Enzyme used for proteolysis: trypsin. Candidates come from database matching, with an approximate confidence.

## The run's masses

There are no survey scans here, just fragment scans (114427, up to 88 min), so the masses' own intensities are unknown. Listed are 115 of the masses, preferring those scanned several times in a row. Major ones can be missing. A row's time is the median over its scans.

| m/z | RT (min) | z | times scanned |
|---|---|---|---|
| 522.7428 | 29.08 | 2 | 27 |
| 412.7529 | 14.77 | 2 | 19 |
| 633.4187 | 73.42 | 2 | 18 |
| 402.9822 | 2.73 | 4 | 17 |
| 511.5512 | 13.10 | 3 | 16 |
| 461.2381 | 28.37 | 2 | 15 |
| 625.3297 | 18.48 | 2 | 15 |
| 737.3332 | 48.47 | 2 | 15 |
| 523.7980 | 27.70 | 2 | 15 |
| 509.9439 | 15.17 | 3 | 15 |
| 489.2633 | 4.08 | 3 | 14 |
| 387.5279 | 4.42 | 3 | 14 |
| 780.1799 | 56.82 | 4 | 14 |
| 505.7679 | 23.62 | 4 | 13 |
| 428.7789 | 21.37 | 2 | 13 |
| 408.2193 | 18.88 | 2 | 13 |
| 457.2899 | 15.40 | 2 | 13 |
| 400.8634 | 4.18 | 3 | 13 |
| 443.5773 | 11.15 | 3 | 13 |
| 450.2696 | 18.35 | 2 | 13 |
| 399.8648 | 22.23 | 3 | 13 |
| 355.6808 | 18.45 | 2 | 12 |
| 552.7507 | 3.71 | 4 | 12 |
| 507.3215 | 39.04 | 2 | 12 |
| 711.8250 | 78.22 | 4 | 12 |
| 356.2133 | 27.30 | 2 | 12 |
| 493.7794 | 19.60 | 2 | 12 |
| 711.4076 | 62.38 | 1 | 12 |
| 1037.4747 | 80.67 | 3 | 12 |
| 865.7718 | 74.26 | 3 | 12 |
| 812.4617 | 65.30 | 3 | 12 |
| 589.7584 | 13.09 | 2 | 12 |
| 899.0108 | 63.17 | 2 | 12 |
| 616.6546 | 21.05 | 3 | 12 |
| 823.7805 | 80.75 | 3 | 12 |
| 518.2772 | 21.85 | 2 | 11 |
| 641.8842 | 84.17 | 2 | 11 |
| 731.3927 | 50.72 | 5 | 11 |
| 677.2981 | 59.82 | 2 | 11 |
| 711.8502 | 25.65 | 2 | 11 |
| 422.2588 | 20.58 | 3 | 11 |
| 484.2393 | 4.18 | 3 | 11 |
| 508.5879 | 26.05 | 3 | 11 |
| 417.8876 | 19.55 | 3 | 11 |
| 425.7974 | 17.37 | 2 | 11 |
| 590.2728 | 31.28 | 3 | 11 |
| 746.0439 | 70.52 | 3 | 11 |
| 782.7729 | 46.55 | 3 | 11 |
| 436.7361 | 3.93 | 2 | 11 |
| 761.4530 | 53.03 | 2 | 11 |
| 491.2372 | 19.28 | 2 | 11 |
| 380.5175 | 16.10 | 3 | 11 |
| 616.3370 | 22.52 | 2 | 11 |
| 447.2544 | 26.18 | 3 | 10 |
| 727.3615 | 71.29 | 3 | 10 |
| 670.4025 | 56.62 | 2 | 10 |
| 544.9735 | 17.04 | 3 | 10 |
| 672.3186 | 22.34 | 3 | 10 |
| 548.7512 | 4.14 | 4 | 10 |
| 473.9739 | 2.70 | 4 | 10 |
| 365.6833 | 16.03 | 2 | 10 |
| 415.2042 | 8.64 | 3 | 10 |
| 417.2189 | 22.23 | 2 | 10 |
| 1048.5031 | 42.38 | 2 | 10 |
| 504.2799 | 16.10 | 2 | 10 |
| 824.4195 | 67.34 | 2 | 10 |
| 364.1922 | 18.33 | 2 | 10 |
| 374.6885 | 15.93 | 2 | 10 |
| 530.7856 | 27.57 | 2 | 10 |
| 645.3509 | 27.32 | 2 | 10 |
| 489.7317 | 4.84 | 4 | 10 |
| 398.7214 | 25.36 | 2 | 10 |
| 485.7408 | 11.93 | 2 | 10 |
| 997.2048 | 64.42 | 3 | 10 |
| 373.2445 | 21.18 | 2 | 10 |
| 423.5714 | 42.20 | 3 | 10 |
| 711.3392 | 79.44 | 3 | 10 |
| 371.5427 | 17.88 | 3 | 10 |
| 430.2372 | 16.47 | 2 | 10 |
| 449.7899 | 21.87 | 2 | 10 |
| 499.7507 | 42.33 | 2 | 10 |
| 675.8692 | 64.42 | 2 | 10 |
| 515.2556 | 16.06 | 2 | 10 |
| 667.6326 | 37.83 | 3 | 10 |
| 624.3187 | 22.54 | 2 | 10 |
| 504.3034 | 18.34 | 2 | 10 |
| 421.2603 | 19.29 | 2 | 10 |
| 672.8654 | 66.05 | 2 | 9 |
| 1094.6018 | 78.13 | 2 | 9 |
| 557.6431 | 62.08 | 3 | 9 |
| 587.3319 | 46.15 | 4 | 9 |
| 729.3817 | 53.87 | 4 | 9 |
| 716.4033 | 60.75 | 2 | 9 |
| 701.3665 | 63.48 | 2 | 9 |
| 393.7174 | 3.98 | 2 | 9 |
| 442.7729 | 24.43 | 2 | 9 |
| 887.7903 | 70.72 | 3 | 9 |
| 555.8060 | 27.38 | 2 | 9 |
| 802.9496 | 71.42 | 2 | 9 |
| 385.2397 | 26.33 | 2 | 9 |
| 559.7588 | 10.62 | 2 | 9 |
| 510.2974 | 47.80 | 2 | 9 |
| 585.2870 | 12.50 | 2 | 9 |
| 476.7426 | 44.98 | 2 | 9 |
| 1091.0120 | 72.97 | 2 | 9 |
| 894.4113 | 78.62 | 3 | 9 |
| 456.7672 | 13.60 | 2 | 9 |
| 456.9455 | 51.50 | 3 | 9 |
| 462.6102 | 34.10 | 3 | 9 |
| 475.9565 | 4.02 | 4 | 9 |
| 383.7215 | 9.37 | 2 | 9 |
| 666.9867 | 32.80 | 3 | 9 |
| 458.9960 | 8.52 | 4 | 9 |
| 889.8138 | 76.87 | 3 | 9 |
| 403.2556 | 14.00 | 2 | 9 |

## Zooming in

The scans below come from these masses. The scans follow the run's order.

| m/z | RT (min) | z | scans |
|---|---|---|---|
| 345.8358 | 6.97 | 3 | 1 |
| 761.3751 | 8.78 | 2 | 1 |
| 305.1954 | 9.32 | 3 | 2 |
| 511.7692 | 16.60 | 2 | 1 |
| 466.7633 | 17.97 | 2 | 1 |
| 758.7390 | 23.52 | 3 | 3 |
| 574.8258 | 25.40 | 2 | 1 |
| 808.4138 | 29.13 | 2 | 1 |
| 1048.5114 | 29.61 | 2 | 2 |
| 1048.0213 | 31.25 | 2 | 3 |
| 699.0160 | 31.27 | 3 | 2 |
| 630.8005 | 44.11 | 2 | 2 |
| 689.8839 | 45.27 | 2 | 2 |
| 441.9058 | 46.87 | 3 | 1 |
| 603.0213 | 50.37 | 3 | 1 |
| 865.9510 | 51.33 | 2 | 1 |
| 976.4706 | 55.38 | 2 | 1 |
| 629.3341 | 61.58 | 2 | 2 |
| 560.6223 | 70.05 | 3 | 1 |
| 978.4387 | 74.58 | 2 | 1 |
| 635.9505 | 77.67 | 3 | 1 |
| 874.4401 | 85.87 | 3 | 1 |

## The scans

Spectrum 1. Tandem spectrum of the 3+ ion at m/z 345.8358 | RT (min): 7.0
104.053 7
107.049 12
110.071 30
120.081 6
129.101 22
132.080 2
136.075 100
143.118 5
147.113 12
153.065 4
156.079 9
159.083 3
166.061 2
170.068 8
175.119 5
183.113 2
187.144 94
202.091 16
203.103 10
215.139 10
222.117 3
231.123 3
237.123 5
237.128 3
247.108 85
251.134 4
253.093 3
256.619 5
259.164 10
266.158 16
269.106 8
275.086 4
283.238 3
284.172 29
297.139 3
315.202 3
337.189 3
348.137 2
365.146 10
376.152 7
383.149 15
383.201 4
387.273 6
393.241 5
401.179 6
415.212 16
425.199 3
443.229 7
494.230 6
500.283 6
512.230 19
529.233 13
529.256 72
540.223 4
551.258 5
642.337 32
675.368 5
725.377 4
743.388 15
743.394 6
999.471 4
Explained peaks:
147.113: y1 +K
284.172: y2 +H
415.212: y3 +M
529.256: y4 +N
642.337: y5 +I
743.388: y6 +T
129.101: y1-H2O
512.230: y4-NH3
256.619: y4-NH3++
725.377: y6-H2O
376.152: b3-H2O
187.144: internal-TI-CO
215.139: internal-TI
269.106: internal-MH
383.149: internal-NMH
104.053: immonium M
110.071: immonium H
136.075: immonium Y
Best hit: EYTINMHK
Est. probability: 0.99

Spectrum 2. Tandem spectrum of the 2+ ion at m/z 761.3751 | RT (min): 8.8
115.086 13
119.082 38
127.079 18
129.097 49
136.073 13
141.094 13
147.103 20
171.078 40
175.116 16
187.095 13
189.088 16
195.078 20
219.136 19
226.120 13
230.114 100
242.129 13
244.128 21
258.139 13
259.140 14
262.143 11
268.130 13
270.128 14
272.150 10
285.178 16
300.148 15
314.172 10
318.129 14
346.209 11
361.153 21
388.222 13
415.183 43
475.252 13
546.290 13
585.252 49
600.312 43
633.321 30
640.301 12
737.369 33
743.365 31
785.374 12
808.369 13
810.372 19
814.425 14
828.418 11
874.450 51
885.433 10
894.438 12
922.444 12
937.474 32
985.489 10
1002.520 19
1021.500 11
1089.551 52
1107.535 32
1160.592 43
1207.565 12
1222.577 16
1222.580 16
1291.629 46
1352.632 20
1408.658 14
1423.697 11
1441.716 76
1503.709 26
Explained peaks:
175.116: y1 +R
600.312: y5
737.369: y6 +H
1021.500: y8 +FH
1222.577: y10 +NS
1408.658: y11 +W
785.374: b6
922.444: b7 +H
894.438: a7
Best hit: LWNSFHHPDNVR
Est. probability: 0.90

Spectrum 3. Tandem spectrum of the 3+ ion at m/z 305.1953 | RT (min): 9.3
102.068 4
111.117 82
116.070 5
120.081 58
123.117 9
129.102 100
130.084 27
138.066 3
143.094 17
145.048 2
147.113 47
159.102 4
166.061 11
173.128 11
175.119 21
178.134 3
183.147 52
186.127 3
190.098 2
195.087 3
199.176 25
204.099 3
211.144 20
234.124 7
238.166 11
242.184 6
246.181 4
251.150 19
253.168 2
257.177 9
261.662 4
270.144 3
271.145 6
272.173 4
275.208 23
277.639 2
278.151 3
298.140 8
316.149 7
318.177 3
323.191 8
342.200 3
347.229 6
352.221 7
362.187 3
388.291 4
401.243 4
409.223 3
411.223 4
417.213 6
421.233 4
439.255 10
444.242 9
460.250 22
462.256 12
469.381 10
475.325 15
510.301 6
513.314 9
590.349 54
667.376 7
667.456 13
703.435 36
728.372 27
Explained peaks:
147.113: y1 +K
275.208: y2 +K
388.291: y3 +I
475.325: y4 +S
238.166: y4++
590.349: y5 +D
703.435: y6 +L
352.221: y6++
211.144: b2 +PI
439.255: b4 +LD
129.102: y1-H2O
130.084: y1-NH3
183.147: a2
298.140: internal-LDS-H2O
316.149: internal-LDS
342.200: internal-ILD
444.242: internal-DSIK
Best hit: PILDSIKK
Est. probability: 0.98

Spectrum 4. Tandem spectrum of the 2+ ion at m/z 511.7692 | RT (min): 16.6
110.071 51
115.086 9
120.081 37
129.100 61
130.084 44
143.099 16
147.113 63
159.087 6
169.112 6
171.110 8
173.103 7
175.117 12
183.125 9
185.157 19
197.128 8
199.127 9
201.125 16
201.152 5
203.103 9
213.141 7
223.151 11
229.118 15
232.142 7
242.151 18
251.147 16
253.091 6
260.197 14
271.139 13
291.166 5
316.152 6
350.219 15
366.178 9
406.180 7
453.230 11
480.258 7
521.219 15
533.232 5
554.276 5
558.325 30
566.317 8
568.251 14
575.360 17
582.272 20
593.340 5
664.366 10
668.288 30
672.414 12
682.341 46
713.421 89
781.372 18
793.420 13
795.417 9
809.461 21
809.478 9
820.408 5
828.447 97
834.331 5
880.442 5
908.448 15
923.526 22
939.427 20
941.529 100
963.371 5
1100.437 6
Explained peaks:
175.117: y1 +R
480.258: y4 +AAY
593.340: y5 +L
793.420: y7 +EA
908.448: y8 +D
229.118: b2 +ID
201.125: a2
Best hit: IDEALAAYR picked at isotope +1
Est. probability: 0.45
Next best: IDEAIAAYR picked at isotope +1, probability 0.45

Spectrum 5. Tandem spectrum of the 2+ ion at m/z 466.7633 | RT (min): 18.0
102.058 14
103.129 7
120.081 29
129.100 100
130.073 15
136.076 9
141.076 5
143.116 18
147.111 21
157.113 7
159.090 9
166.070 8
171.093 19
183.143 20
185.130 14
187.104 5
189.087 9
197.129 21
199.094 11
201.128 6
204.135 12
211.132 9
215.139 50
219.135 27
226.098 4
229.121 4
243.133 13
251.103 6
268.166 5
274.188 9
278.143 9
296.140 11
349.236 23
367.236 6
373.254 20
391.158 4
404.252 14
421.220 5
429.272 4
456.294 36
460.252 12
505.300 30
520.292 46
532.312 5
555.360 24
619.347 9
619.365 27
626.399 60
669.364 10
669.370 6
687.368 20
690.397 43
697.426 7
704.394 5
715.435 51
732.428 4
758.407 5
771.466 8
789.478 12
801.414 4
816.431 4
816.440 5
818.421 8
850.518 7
Explained peaks:
274.188: y2 +VR
373.254: y3 +V
520.292: y4 +M[Oxidation]
619.365: y5 +V
690.397: y6 +A
243.133: b2 +EL
758.407: b7
456.294: y4-CH4SO
555.360: y5-CH4SO
626.399: y6-CH4SO
215.139: a2
Best hit: ELAVM[Oxidation]VVR
Est. probability: 0.99

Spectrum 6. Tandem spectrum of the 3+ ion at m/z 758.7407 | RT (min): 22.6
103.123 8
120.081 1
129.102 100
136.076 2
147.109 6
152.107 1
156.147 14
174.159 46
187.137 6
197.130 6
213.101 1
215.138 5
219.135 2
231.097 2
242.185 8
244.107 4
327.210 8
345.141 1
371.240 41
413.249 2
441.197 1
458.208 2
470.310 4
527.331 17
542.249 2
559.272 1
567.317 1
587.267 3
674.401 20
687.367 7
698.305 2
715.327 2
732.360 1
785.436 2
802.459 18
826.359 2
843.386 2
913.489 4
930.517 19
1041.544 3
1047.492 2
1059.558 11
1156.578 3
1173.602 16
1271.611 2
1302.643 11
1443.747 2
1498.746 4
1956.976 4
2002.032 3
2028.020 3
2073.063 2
Explained peaks:
371.240: y3 +PVR
470.310: y4 +V
527.331: y5 +G
674.401: y6 +F
802.459: y7 +Q
930.517: y8 +Q
1059.558: y9 +E
1173.602: y10 +N
1302.643: y11 +E
215.138: b2 +TL
785.436: y7-NH3
913.489: y8-NH3
1041.544: y9-H2O
1156.578: y10-NH3
197.130: b2-H2O
231.097: internal-TE
345.141: internal-TEN
120.081: immonium F
Best hit: TLISWRLTENEQQFGVPVR picked at isotope +1
Est. probability: 0.99

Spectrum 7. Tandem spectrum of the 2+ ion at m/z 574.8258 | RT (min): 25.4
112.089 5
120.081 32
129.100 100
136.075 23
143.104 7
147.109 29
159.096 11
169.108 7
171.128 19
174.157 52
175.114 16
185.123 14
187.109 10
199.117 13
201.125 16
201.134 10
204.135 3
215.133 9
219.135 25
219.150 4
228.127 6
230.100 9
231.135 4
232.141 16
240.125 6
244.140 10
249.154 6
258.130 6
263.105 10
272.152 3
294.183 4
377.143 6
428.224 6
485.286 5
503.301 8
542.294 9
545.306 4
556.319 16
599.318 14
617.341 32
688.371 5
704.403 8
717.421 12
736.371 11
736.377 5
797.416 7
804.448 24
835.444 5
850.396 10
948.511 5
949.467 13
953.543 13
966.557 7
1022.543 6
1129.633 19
Explained peaks:
204.135: y2 +GK
542.294: y6
599.318: y7 +G
736.371: y8 +H
835.444: y9 +V
948.511: y10 +L
201.125: b2 +SL
704.403: b7
187.109: y2-NH3
Best hit: SLLVHGPPGSGK
Est. probability: 0.90

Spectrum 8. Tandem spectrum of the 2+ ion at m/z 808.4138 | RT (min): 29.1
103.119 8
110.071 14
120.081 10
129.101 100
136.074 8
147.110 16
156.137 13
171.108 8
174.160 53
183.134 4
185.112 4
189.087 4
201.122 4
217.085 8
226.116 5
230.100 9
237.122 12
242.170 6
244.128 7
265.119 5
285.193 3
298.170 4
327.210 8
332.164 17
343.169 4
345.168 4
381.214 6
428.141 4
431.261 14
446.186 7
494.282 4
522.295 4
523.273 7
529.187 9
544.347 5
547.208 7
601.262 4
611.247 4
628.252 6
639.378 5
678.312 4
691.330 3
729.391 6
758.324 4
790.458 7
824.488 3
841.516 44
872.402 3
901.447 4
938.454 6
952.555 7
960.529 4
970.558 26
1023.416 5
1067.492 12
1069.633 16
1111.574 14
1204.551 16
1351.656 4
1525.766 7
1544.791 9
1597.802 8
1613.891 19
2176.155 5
Explained peaks:
147.110: y1 +K
431.261: y4 +VAN
544.347: y5 +I
841.516: y8 +PSL
970.558: y9 +E
1069.633: y10 +V
217.085: b2 +TD
547.208: b5 +DNT
129.101: y1-H2O
244.128: y2-NH3
824.488: y8-NH3
952.555: y9-H2O
428.141: b4-H2O
529.187: b5-H2O
628.252: b6-H2O
189.087: a2
Best hit: TDDNTVEPSLIVANK
Est. probability: 0.99

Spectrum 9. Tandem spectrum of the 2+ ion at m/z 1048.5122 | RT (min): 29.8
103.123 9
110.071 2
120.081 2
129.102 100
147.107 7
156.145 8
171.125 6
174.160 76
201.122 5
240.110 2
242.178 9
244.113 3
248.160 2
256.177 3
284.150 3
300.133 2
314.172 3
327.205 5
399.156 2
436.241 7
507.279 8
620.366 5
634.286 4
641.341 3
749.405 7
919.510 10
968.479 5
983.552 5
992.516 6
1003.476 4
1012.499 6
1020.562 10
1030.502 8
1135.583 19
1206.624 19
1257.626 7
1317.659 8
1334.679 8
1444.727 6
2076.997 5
Explained peaks:
248.160: y2 +TK
436.241: y4 +ST
507.279: y5 +A
620.366: y6 +I
749.405: y7 +E
919.510: y9 +GI
1020.562: y10 +T
1135.583: y11 +N[Deamidated]
1206.624: y12 +A
1334.679: y13 +Q
201.122: b2 +SL
634.286: b6
129.102: y1-H2O
1317.659: y13-NH3
1444.727: y14-H2O
314.172: internal-EIA
Best hit: SLTSNMQQAN[Deamidated]TGIEIASTTK
Est. probability: 0.99

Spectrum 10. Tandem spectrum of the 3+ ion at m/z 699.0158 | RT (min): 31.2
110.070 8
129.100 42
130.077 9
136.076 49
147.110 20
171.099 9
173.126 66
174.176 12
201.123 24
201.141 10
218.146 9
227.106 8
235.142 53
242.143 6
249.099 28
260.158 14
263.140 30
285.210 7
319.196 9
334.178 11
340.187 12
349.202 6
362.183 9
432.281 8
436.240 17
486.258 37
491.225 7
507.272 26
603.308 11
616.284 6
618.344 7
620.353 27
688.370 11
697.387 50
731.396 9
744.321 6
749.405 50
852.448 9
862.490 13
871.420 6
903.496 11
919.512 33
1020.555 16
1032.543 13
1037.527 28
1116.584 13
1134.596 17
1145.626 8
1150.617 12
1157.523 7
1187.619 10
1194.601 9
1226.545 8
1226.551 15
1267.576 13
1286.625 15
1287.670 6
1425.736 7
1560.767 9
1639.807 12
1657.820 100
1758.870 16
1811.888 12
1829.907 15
Relative to scan 9, the neutral mass is about 0.98 Da lighter. Recurring here: that scan's b2, y4, y5, y6, y7, y9 and y10. Shifted by that mass: scan 9's y11 to 1134.596.
Explained peaks:
349.202: y3 +TTK
436.240: y4 +S
507.272: y5 +A
620.353: y6 +I
749.405: y7 +E
862.490: y8 +I
919.512: y9 +G
1020.555: y10 +T
1134.596: y11 +N
201.123: b2 +SL
731.396: y7-H2O
1116.584: y11-H2O
1187.619: y12-H2O
616.284: b6-H2O
744.321: b7-H2O
173.126: a2
Best hit: SLTSNMQQANTGIEIASTTK
Est. probability: 0.99
Looks chimeric with: VYATPGSEHLGQYAADLTAK (3+, m/z 698.02): b2 263.140, y3 319.196, b3 334.178, y4 432.281, y6 618.344, y8 852.448, y10 1037.527, y12 1287.670, y15 1560.767, y16 1657.820, y17 1758.870, y18 1829.907

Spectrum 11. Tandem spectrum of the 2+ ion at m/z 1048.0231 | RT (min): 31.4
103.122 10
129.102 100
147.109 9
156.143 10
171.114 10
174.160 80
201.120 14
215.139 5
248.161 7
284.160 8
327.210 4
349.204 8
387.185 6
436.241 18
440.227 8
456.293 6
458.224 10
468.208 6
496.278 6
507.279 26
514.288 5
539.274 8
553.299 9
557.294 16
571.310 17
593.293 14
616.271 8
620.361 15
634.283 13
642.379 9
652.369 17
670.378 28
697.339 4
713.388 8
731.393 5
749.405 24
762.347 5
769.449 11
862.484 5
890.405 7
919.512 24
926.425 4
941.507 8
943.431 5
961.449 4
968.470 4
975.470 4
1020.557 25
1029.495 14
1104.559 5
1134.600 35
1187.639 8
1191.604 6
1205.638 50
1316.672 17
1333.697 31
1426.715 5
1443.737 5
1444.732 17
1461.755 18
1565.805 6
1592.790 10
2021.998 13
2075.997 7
The same neutral mass as scan 10, at another charge and at about the same time. Shared peaks include that scan's y4, y5, y6, y7, y8, y9, y10 and y11.
Explained peaks:
248.161: y2 +TK
349.204: y3 +T
436.241: y4 +S
507.279: y5 +A
620.361: y6 +I
749.405: y7 +E
862.484: y8 +I
919.512: y9 +G
1020.557: y10 +T
1134.600: y11 +N
1205.638: y12 +A
1333.697: y13 +Q
1461.755: y14 +Q
1592.790: y15 +M
201.120: b2 +SL
634.283: b6
762.347: b7 +Q
890.405: b8 +Q
961.449: b9 +A
129.102: y1-H2O
1187.639: y12-H2O
1316.672: y13-NH3
1443.737: y14-H2O
1444.732: y14-NH3
284.160: b3-H2O
616.271: b6-H2O
943.431: b9-H2O
171.114: internal-GI
215.139: internal-LT
Best hit: SLTSNMQQANTGIEIASTTK
Est. probability: 0.99

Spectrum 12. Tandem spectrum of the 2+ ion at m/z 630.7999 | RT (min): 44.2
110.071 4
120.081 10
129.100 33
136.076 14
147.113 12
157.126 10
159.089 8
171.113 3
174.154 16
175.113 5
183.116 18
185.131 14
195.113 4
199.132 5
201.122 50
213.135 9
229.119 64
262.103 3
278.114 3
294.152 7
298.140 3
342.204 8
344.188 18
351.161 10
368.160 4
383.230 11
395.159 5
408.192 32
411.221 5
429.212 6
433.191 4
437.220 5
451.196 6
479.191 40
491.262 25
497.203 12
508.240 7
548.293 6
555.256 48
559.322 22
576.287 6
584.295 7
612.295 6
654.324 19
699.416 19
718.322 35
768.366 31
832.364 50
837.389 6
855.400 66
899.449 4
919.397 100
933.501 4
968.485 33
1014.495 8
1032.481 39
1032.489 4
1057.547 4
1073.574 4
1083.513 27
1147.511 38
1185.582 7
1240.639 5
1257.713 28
Explained peaks:
147.113: y1 +K
294.152: y2 +M[Oxidation]
408.192: y4 +GG
555.256: y5 +F
718.322: y6 +Y
832.364: y7 +N
919.397: y8 +S
1032.481: y9 +L
1147.511: y10 +D
229.119: b2 +LD
342.204: b3 +L
491.262: y5-CH4SO
654.324: y6-CH4SO
768.366: y7-CH4SO
855.400: y8-CH4SO
451.196: y8-H2O++
968.485: y9-CH4SO
1083.513: y10-CH4SO
411.221: b4-H2O
201.122: a2
278.114: internal-NY
368.160: internal-YFG
120.081: immonium F
136.076: immonium Y
Best hit: LDLSNYFGGM[Oxidation]K
Est. probability: 0.99

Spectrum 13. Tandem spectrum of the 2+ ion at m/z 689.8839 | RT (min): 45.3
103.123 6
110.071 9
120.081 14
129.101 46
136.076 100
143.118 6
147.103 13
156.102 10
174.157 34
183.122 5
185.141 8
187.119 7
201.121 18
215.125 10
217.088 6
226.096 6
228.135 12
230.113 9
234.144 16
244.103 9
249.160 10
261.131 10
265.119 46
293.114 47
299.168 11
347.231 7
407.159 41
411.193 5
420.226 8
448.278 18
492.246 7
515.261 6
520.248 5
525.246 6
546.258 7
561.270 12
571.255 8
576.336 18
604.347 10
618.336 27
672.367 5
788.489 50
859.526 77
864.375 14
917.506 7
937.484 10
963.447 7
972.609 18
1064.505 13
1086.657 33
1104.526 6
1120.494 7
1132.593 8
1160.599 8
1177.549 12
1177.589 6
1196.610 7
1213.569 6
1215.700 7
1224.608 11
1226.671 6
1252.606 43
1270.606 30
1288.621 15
Explained peaks:
234.144: y2 +SK
347.231: y3 +L
448.278: y4 +T
576.336: y5 +Q
788.489: y7 +VL
859.526: y8 +A
972.609: y9 +L
1086.657: y10 +N
1215.700: y11 +E
293.114: b2 +YE
407.159: b3 +N
520.248: b4 +L
129.101: y1-H2O
265.119: a2
492.246: a4
228.135: internal-NL
230.113: internal-QT
136.076: immonium Y
Best hit: YENLAVLQTLSK
Est. probability: 0.99

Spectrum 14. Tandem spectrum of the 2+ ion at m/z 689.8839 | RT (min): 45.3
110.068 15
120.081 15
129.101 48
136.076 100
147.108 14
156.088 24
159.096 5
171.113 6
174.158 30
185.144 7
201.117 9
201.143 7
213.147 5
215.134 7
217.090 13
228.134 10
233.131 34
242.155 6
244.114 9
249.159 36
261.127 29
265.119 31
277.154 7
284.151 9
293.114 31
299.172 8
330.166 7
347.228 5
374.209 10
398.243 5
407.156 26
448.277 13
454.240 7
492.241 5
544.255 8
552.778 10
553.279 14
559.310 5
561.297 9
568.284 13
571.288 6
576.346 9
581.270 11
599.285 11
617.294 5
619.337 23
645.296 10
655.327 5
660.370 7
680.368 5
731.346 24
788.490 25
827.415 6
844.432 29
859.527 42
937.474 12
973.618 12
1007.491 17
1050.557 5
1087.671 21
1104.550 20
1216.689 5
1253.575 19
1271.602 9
Same precursor as scan 13 and at about the same time. Recurring here: that scan's b2, b3, y3, y4, y7 and y8.
Explained peaks:
347.228: y3 +LSK
448.277: y4 +T
788.490: y7 +VLQ
859.527: y8 +A
293.114: b2 +YE
407.156: b3 +N
559.310: y5-NH3
265.119: a2
299.172: internal-NLA
398.243: internal-NLAV
136.076: immonium Y
Best hit: YENLAVLQTLSK
Est. probability: 0.99

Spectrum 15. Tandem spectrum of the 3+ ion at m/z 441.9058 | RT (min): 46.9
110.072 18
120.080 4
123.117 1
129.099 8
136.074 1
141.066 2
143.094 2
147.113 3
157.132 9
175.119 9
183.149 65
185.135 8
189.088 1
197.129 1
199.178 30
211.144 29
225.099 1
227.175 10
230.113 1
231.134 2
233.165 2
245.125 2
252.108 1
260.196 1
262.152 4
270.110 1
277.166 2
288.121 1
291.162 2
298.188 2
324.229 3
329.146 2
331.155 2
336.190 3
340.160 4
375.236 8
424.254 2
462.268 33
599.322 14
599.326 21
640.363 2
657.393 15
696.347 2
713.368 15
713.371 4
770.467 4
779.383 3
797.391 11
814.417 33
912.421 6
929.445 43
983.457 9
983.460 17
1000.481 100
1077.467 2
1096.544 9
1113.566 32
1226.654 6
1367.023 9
Explained peaks:
175.119: y1 +R
262.152: y2 +S
375.236: y3 +L
462.268: y4 +S
599.326: y5 +H
713.368: y6 +N
814.417: y7 +T
929.445: y8 +D
1000.481: y9 +A
1113.566: y10 +I
1226.654: y11 +L
211.144: b2 +PL
324.229: b3 +I
245.125: y2-NH3
291.162: y5-H2O++
696.347: y6-NH3
797.391: y7-NH3
912.421: y8-NH3
983.457: y9-NH3
1096.544: y10-NH3
183.149: a2
225.099: internal-HS
227.175: internal-LI
252.108: internal-NH
270.110: internal-ADT-H2O
288.121: internal-ADT
110.072: immonium H
Best hit: PLIADTNHSLSR
Est. probability: 0.98

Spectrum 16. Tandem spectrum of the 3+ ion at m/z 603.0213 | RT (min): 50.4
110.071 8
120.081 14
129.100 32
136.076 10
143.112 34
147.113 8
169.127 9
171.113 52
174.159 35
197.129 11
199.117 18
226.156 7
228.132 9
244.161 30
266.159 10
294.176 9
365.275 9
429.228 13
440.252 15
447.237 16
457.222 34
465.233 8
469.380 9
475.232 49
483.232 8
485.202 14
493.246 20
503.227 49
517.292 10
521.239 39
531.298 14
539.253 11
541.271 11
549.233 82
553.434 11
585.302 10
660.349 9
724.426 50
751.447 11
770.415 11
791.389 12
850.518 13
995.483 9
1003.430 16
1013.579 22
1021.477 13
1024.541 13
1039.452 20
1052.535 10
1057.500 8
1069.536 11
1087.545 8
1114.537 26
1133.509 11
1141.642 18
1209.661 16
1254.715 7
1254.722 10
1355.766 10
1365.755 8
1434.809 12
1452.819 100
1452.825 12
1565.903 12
Explained peaks:
147.113: y1 +K
751.447: y6
850.518: y7 +V
1013.579: y8 +Y
1141.642: y9 +Q
1254.722: y10 +I
1355.766: y11 +T
1452.819: y12 +P
1565.903: y13 +L
171.113: b2 +VA
226.156: y2-H2O
1434.809: y12-H2O
440.252: internal-PTIQ
110.071: immonium H
136.076: immonium Y
Best hit: VAALPTIQYVLEHKPK
Est. probability: 0.99

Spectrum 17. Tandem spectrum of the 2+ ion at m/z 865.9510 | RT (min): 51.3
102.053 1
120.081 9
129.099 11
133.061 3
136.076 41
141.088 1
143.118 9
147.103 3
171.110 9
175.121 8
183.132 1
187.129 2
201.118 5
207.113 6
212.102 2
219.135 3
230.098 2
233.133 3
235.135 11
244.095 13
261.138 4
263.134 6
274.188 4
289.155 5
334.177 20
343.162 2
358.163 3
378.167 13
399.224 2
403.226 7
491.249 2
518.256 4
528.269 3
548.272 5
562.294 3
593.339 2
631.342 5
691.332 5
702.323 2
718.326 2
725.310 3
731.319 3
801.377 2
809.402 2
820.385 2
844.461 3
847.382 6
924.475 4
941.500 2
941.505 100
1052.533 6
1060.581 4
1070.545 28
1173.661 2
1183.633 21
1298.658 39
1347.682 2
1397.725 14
Explained peaks:
175.121: y1 +R
274.188: y2 +V
403.226: y3 +E
518.256: y4 +D
631.342: y5 +I
844.461: y7 +NV
941.505: y8 +P
1070.545: y9 +E
1183.633: y10 +L
1298.658: y11 +D
1397.725: y12 +V
171.110: b2 +AV
334.177: b3 +Y
548.272: b5 +VD
924.475: y8-NH3
1052.533: y9-H2O
143.118: a2
212.102: internal-PN
358.163: internal-DLE
378.167: internal-YVD
491.249: internal-YVDL
136.076: immonium Y
Best hit: AVYVDLEPNVIDEVR
Est. probability: 0.99

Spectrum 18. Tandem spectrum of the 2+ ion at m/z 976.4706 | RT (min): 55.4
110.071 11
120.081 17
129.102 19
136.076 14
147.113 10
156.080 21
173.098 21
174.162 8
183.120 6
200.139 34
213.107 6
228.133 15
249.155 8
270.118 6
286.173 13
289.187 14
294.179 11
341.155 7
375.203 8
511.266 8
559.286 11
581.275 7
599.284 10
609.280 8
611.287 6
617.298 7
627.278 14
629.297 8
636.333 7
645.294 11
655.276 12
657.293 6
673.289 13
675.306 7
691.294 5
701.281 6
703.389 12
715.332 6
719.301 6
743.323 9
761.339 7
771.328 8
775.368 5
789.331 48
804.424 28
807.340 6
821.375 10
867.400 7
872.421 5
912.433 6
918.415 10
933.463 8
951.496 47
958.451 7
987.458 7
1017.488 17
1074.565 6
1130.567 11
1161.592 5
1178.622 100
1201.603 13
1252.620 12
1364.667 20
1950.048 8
Explained peaks:
147.113: y1 +K
918.415: y9
1017.488: y10 +V
1130.567: y11 +I
1201.603: y12 +A
1364.667: y13 +Y
821.375: b8
129.102: y1-H2O
120.081: immonium F
136.076: immonium Y
Best hit: FGPDGIYAIVDEGGNAVEK picked at isotope +1
Est. probability: 0.90

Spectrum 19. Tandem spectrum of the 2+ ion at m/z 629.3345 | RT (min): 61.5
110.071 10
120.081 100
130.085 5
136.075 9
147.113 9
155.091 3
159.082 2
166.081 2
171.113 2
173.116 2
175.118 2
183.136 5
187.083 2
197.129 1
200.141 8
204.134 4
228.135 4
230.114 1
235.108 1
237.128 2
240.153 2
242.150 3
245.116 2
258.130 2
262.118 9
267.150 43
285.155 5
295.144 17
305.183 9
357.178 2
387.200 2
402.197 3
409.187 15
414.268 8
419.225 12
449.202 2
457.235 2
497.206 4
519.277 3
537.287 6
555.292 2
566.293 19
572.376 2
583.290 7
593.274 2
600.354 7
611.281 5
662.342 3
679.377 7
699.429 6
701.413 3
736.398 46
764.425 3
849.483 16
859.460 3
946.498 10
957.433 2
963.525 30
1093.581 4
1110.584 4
Explained peaks:
147.113: y1 +K
204.134: y2 +G
305.183: y3 +T
419.225: y4 +N
566.293: y5 +F
679.377: y6 +L
736.398: y7 +G
849.483: y8 +L
963.525: y9 +N
1110.584: y10 +F
295.144: b2 +FF
409.187: b3 +N
130.085: y1-NH3
402.197: y4-NH3
946.498: y9-NH3
267.150: a2
171.113: internal-LG
200.141: internal-NL-CO
228.135: internal-NL
262.118: internal-FN
285.155: internal-NLG
120.081: immonium F
Best hit: FFNLGLFNTGK
Est. probability: 0.99

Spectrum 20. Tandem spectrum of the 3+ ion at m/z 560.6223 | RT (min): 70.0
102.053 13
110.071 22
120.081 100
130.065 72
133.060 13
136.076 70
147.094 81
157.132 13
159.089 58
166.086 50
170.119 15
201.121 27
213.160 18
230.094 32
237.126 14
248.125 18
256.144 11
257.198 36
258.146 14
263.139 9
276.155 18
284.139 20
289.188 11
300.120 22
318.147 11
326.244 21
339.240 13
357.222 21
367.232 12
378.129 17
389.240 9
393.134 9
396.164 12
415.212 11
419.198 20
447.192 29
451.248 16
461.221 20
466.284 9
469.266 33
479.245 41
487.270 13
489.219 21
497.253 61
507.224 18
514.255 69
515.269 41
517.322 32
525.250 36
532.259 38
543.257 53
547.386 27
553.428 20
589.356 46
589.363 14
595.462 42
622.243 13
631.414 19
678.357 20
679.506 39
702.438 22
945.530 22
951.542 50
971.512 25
Explained peaks:
276.155: y2 +EK
389.240: y3 +L
589.356: y5 +LS
702.438: y6 +L
945.530: y8 +DQ
393.134: b3 +NDY
622.243: b6 +SAA
258.146: y2-H2O
136.076: immonium Y
Best hit: NDYSAALDQLLSLEK
Est. probability: 0.90

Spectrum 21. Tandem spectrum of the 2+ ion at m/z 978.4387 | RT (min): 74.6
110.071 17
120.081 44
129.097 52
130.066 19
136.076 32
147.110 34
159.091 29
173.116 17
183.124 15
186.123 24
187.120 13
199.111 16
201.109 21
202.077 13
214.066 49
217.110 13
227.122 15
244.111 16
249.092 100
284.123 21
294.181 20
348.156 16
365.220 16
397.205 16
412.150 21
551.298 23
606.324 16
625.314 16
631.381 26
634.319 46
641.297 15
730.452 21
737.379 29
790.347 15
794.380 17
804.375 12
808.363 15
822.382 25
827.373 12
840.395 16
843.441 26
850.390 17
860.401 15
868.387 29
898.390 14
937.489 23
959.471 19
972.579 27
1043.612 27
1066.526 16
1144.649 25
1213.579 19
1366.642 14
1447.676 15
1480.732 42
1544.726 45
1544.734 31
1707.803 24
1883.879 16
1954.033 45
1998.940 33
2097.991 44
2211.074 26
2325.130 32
Explained peaks:
147.110: y1 +K
294.181: y2 +F
365.220: y3 +A
551.298: y4 +W
737.379: y5 +W
937.489: y7 +SI
1066.526: y8 +E
1213.579: y9 +M[Oxidation]
1447.676: y11 +SF
1544.726: y12 +P
1707.803: y13 +Y
249.092: b2 +TM[Oxidation]
412.150: b3 +Y
1480.732: y12-CH4SO
348.156: b3-CH4SO
120.081: immonium F
136.076: immonium Y
159.091: immonium W
Best hit: TM[Oxidation]YPSFM[Oxidation]ESIWWAFK
Est. probability: 0.99

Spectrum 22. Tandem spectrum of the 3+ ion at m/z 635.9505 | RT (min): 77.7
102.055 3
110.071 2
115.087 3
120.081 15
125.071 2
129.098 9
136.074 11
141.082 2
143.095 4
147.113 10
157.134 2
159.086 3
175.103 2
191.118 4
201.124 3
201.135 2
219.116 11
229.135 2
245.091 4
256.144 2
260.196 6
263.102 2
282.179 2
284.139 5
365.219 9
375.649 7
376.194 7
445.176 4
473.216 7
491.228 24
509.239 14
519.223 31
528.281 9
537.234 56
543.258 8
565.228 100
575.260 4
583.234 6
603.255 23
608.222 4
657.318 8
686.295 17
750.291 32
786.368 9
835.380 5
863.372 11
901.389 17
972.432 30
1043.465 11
Explained peaks:
147.113: y1 +K
365.219: y3 +FA
528.281: y4 +Y
657.318: y5 +E
786.368: y6 +E
901.389: y7 +D
972.432: y8 +A
1043.465: y9 +A
284.139: b2 +PW
603.255: b5 +FDG
750.291: b6 +M[Oxidation]
863.372: b7 +L
201.124: y2-NH3
686.295: b6-CH4SO
256.144: a2
575.260: a5
835.380: a7
102.055: immonium E
120.081: immonium F
136.074: immonium Y
Best hit: PWFDGM[Oxidation]LAADEEYFAK
Est. probability: 0.99

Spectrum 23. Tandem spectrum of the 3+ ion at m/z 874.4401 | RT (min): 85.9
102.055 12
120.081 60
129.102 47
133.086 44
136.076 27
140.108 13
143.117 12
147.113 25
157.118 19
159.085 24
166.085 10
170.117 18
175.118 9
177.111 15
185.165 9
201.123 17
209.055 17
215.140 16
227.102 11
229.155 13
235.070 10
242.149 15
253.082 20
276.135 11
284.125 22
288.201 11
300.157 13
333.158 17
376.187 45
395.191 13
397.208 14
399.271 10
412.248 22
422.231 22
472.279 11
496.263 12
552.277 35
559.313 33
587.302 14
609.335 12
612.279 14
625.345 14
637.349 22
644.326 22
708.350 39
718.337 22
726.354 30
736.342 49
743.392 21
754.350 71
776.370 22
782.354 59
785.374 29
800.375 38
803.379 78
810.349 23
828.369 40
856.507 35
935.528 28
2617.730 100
Explained peaks: nothing assigned
Best hit: no peptide assigned

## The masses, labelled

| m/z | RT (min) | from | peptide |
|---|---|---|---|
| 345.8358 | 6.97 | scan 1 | EYTINMHK |
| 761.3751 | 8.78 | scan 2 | LWNSFHHPDNVR |
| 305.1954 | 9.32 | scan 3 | PILDSIKK |
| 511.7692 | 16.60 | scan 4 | IDEALAAYR picked at isotope +1 (I or L uncertain) |
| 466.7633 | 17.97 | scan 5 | ELAVM[Oxidation]VVR |
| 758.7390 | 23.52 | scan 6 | TLISWRLTENEQQFGVPVR picked at isotope +1 |
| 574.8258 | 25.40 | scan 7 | SLLVHGPPGSGK |
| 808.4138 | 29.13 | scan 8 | TDDNTVEPSLIVANK |
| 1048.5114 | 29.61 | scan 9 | SLTSNMQQAN[Deamidated]TGIEIASTTK |
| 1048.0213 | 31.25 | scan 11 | SLTSNMQQANTGIEIASTTK |
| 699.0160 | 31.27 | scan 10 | SLTSNMQQANTGIEIASTTK |
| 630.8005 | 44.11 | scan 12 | LDLSNYFGGM[Oxidation]K |
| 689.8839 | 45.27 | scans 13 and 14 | YENLAVLQTLSK |
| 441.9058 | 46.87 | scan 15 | PLIADTNHSLSR |
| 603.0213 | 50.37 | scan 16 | VAALPTIQYVLEHKPK |
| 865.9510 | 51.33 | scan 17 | AVYVDLEPNVIDEVR |
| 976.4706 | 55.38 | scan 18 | FGPDGIYAIVDEGGNAVEK picked at isotope +1 |
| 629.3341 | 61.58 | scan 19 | FFNLGLFNTGK |
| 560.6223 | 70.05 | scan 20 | NDYSAALDQLLSLEK |
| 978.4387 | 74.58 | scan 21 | TM[Oxidation]YPSFM[Oxidation]ESIWWAFK |
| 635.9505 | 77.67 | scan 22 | PWFDGM[Oxidation]LAADEEYFAK |
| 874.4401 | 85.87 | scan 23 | no label |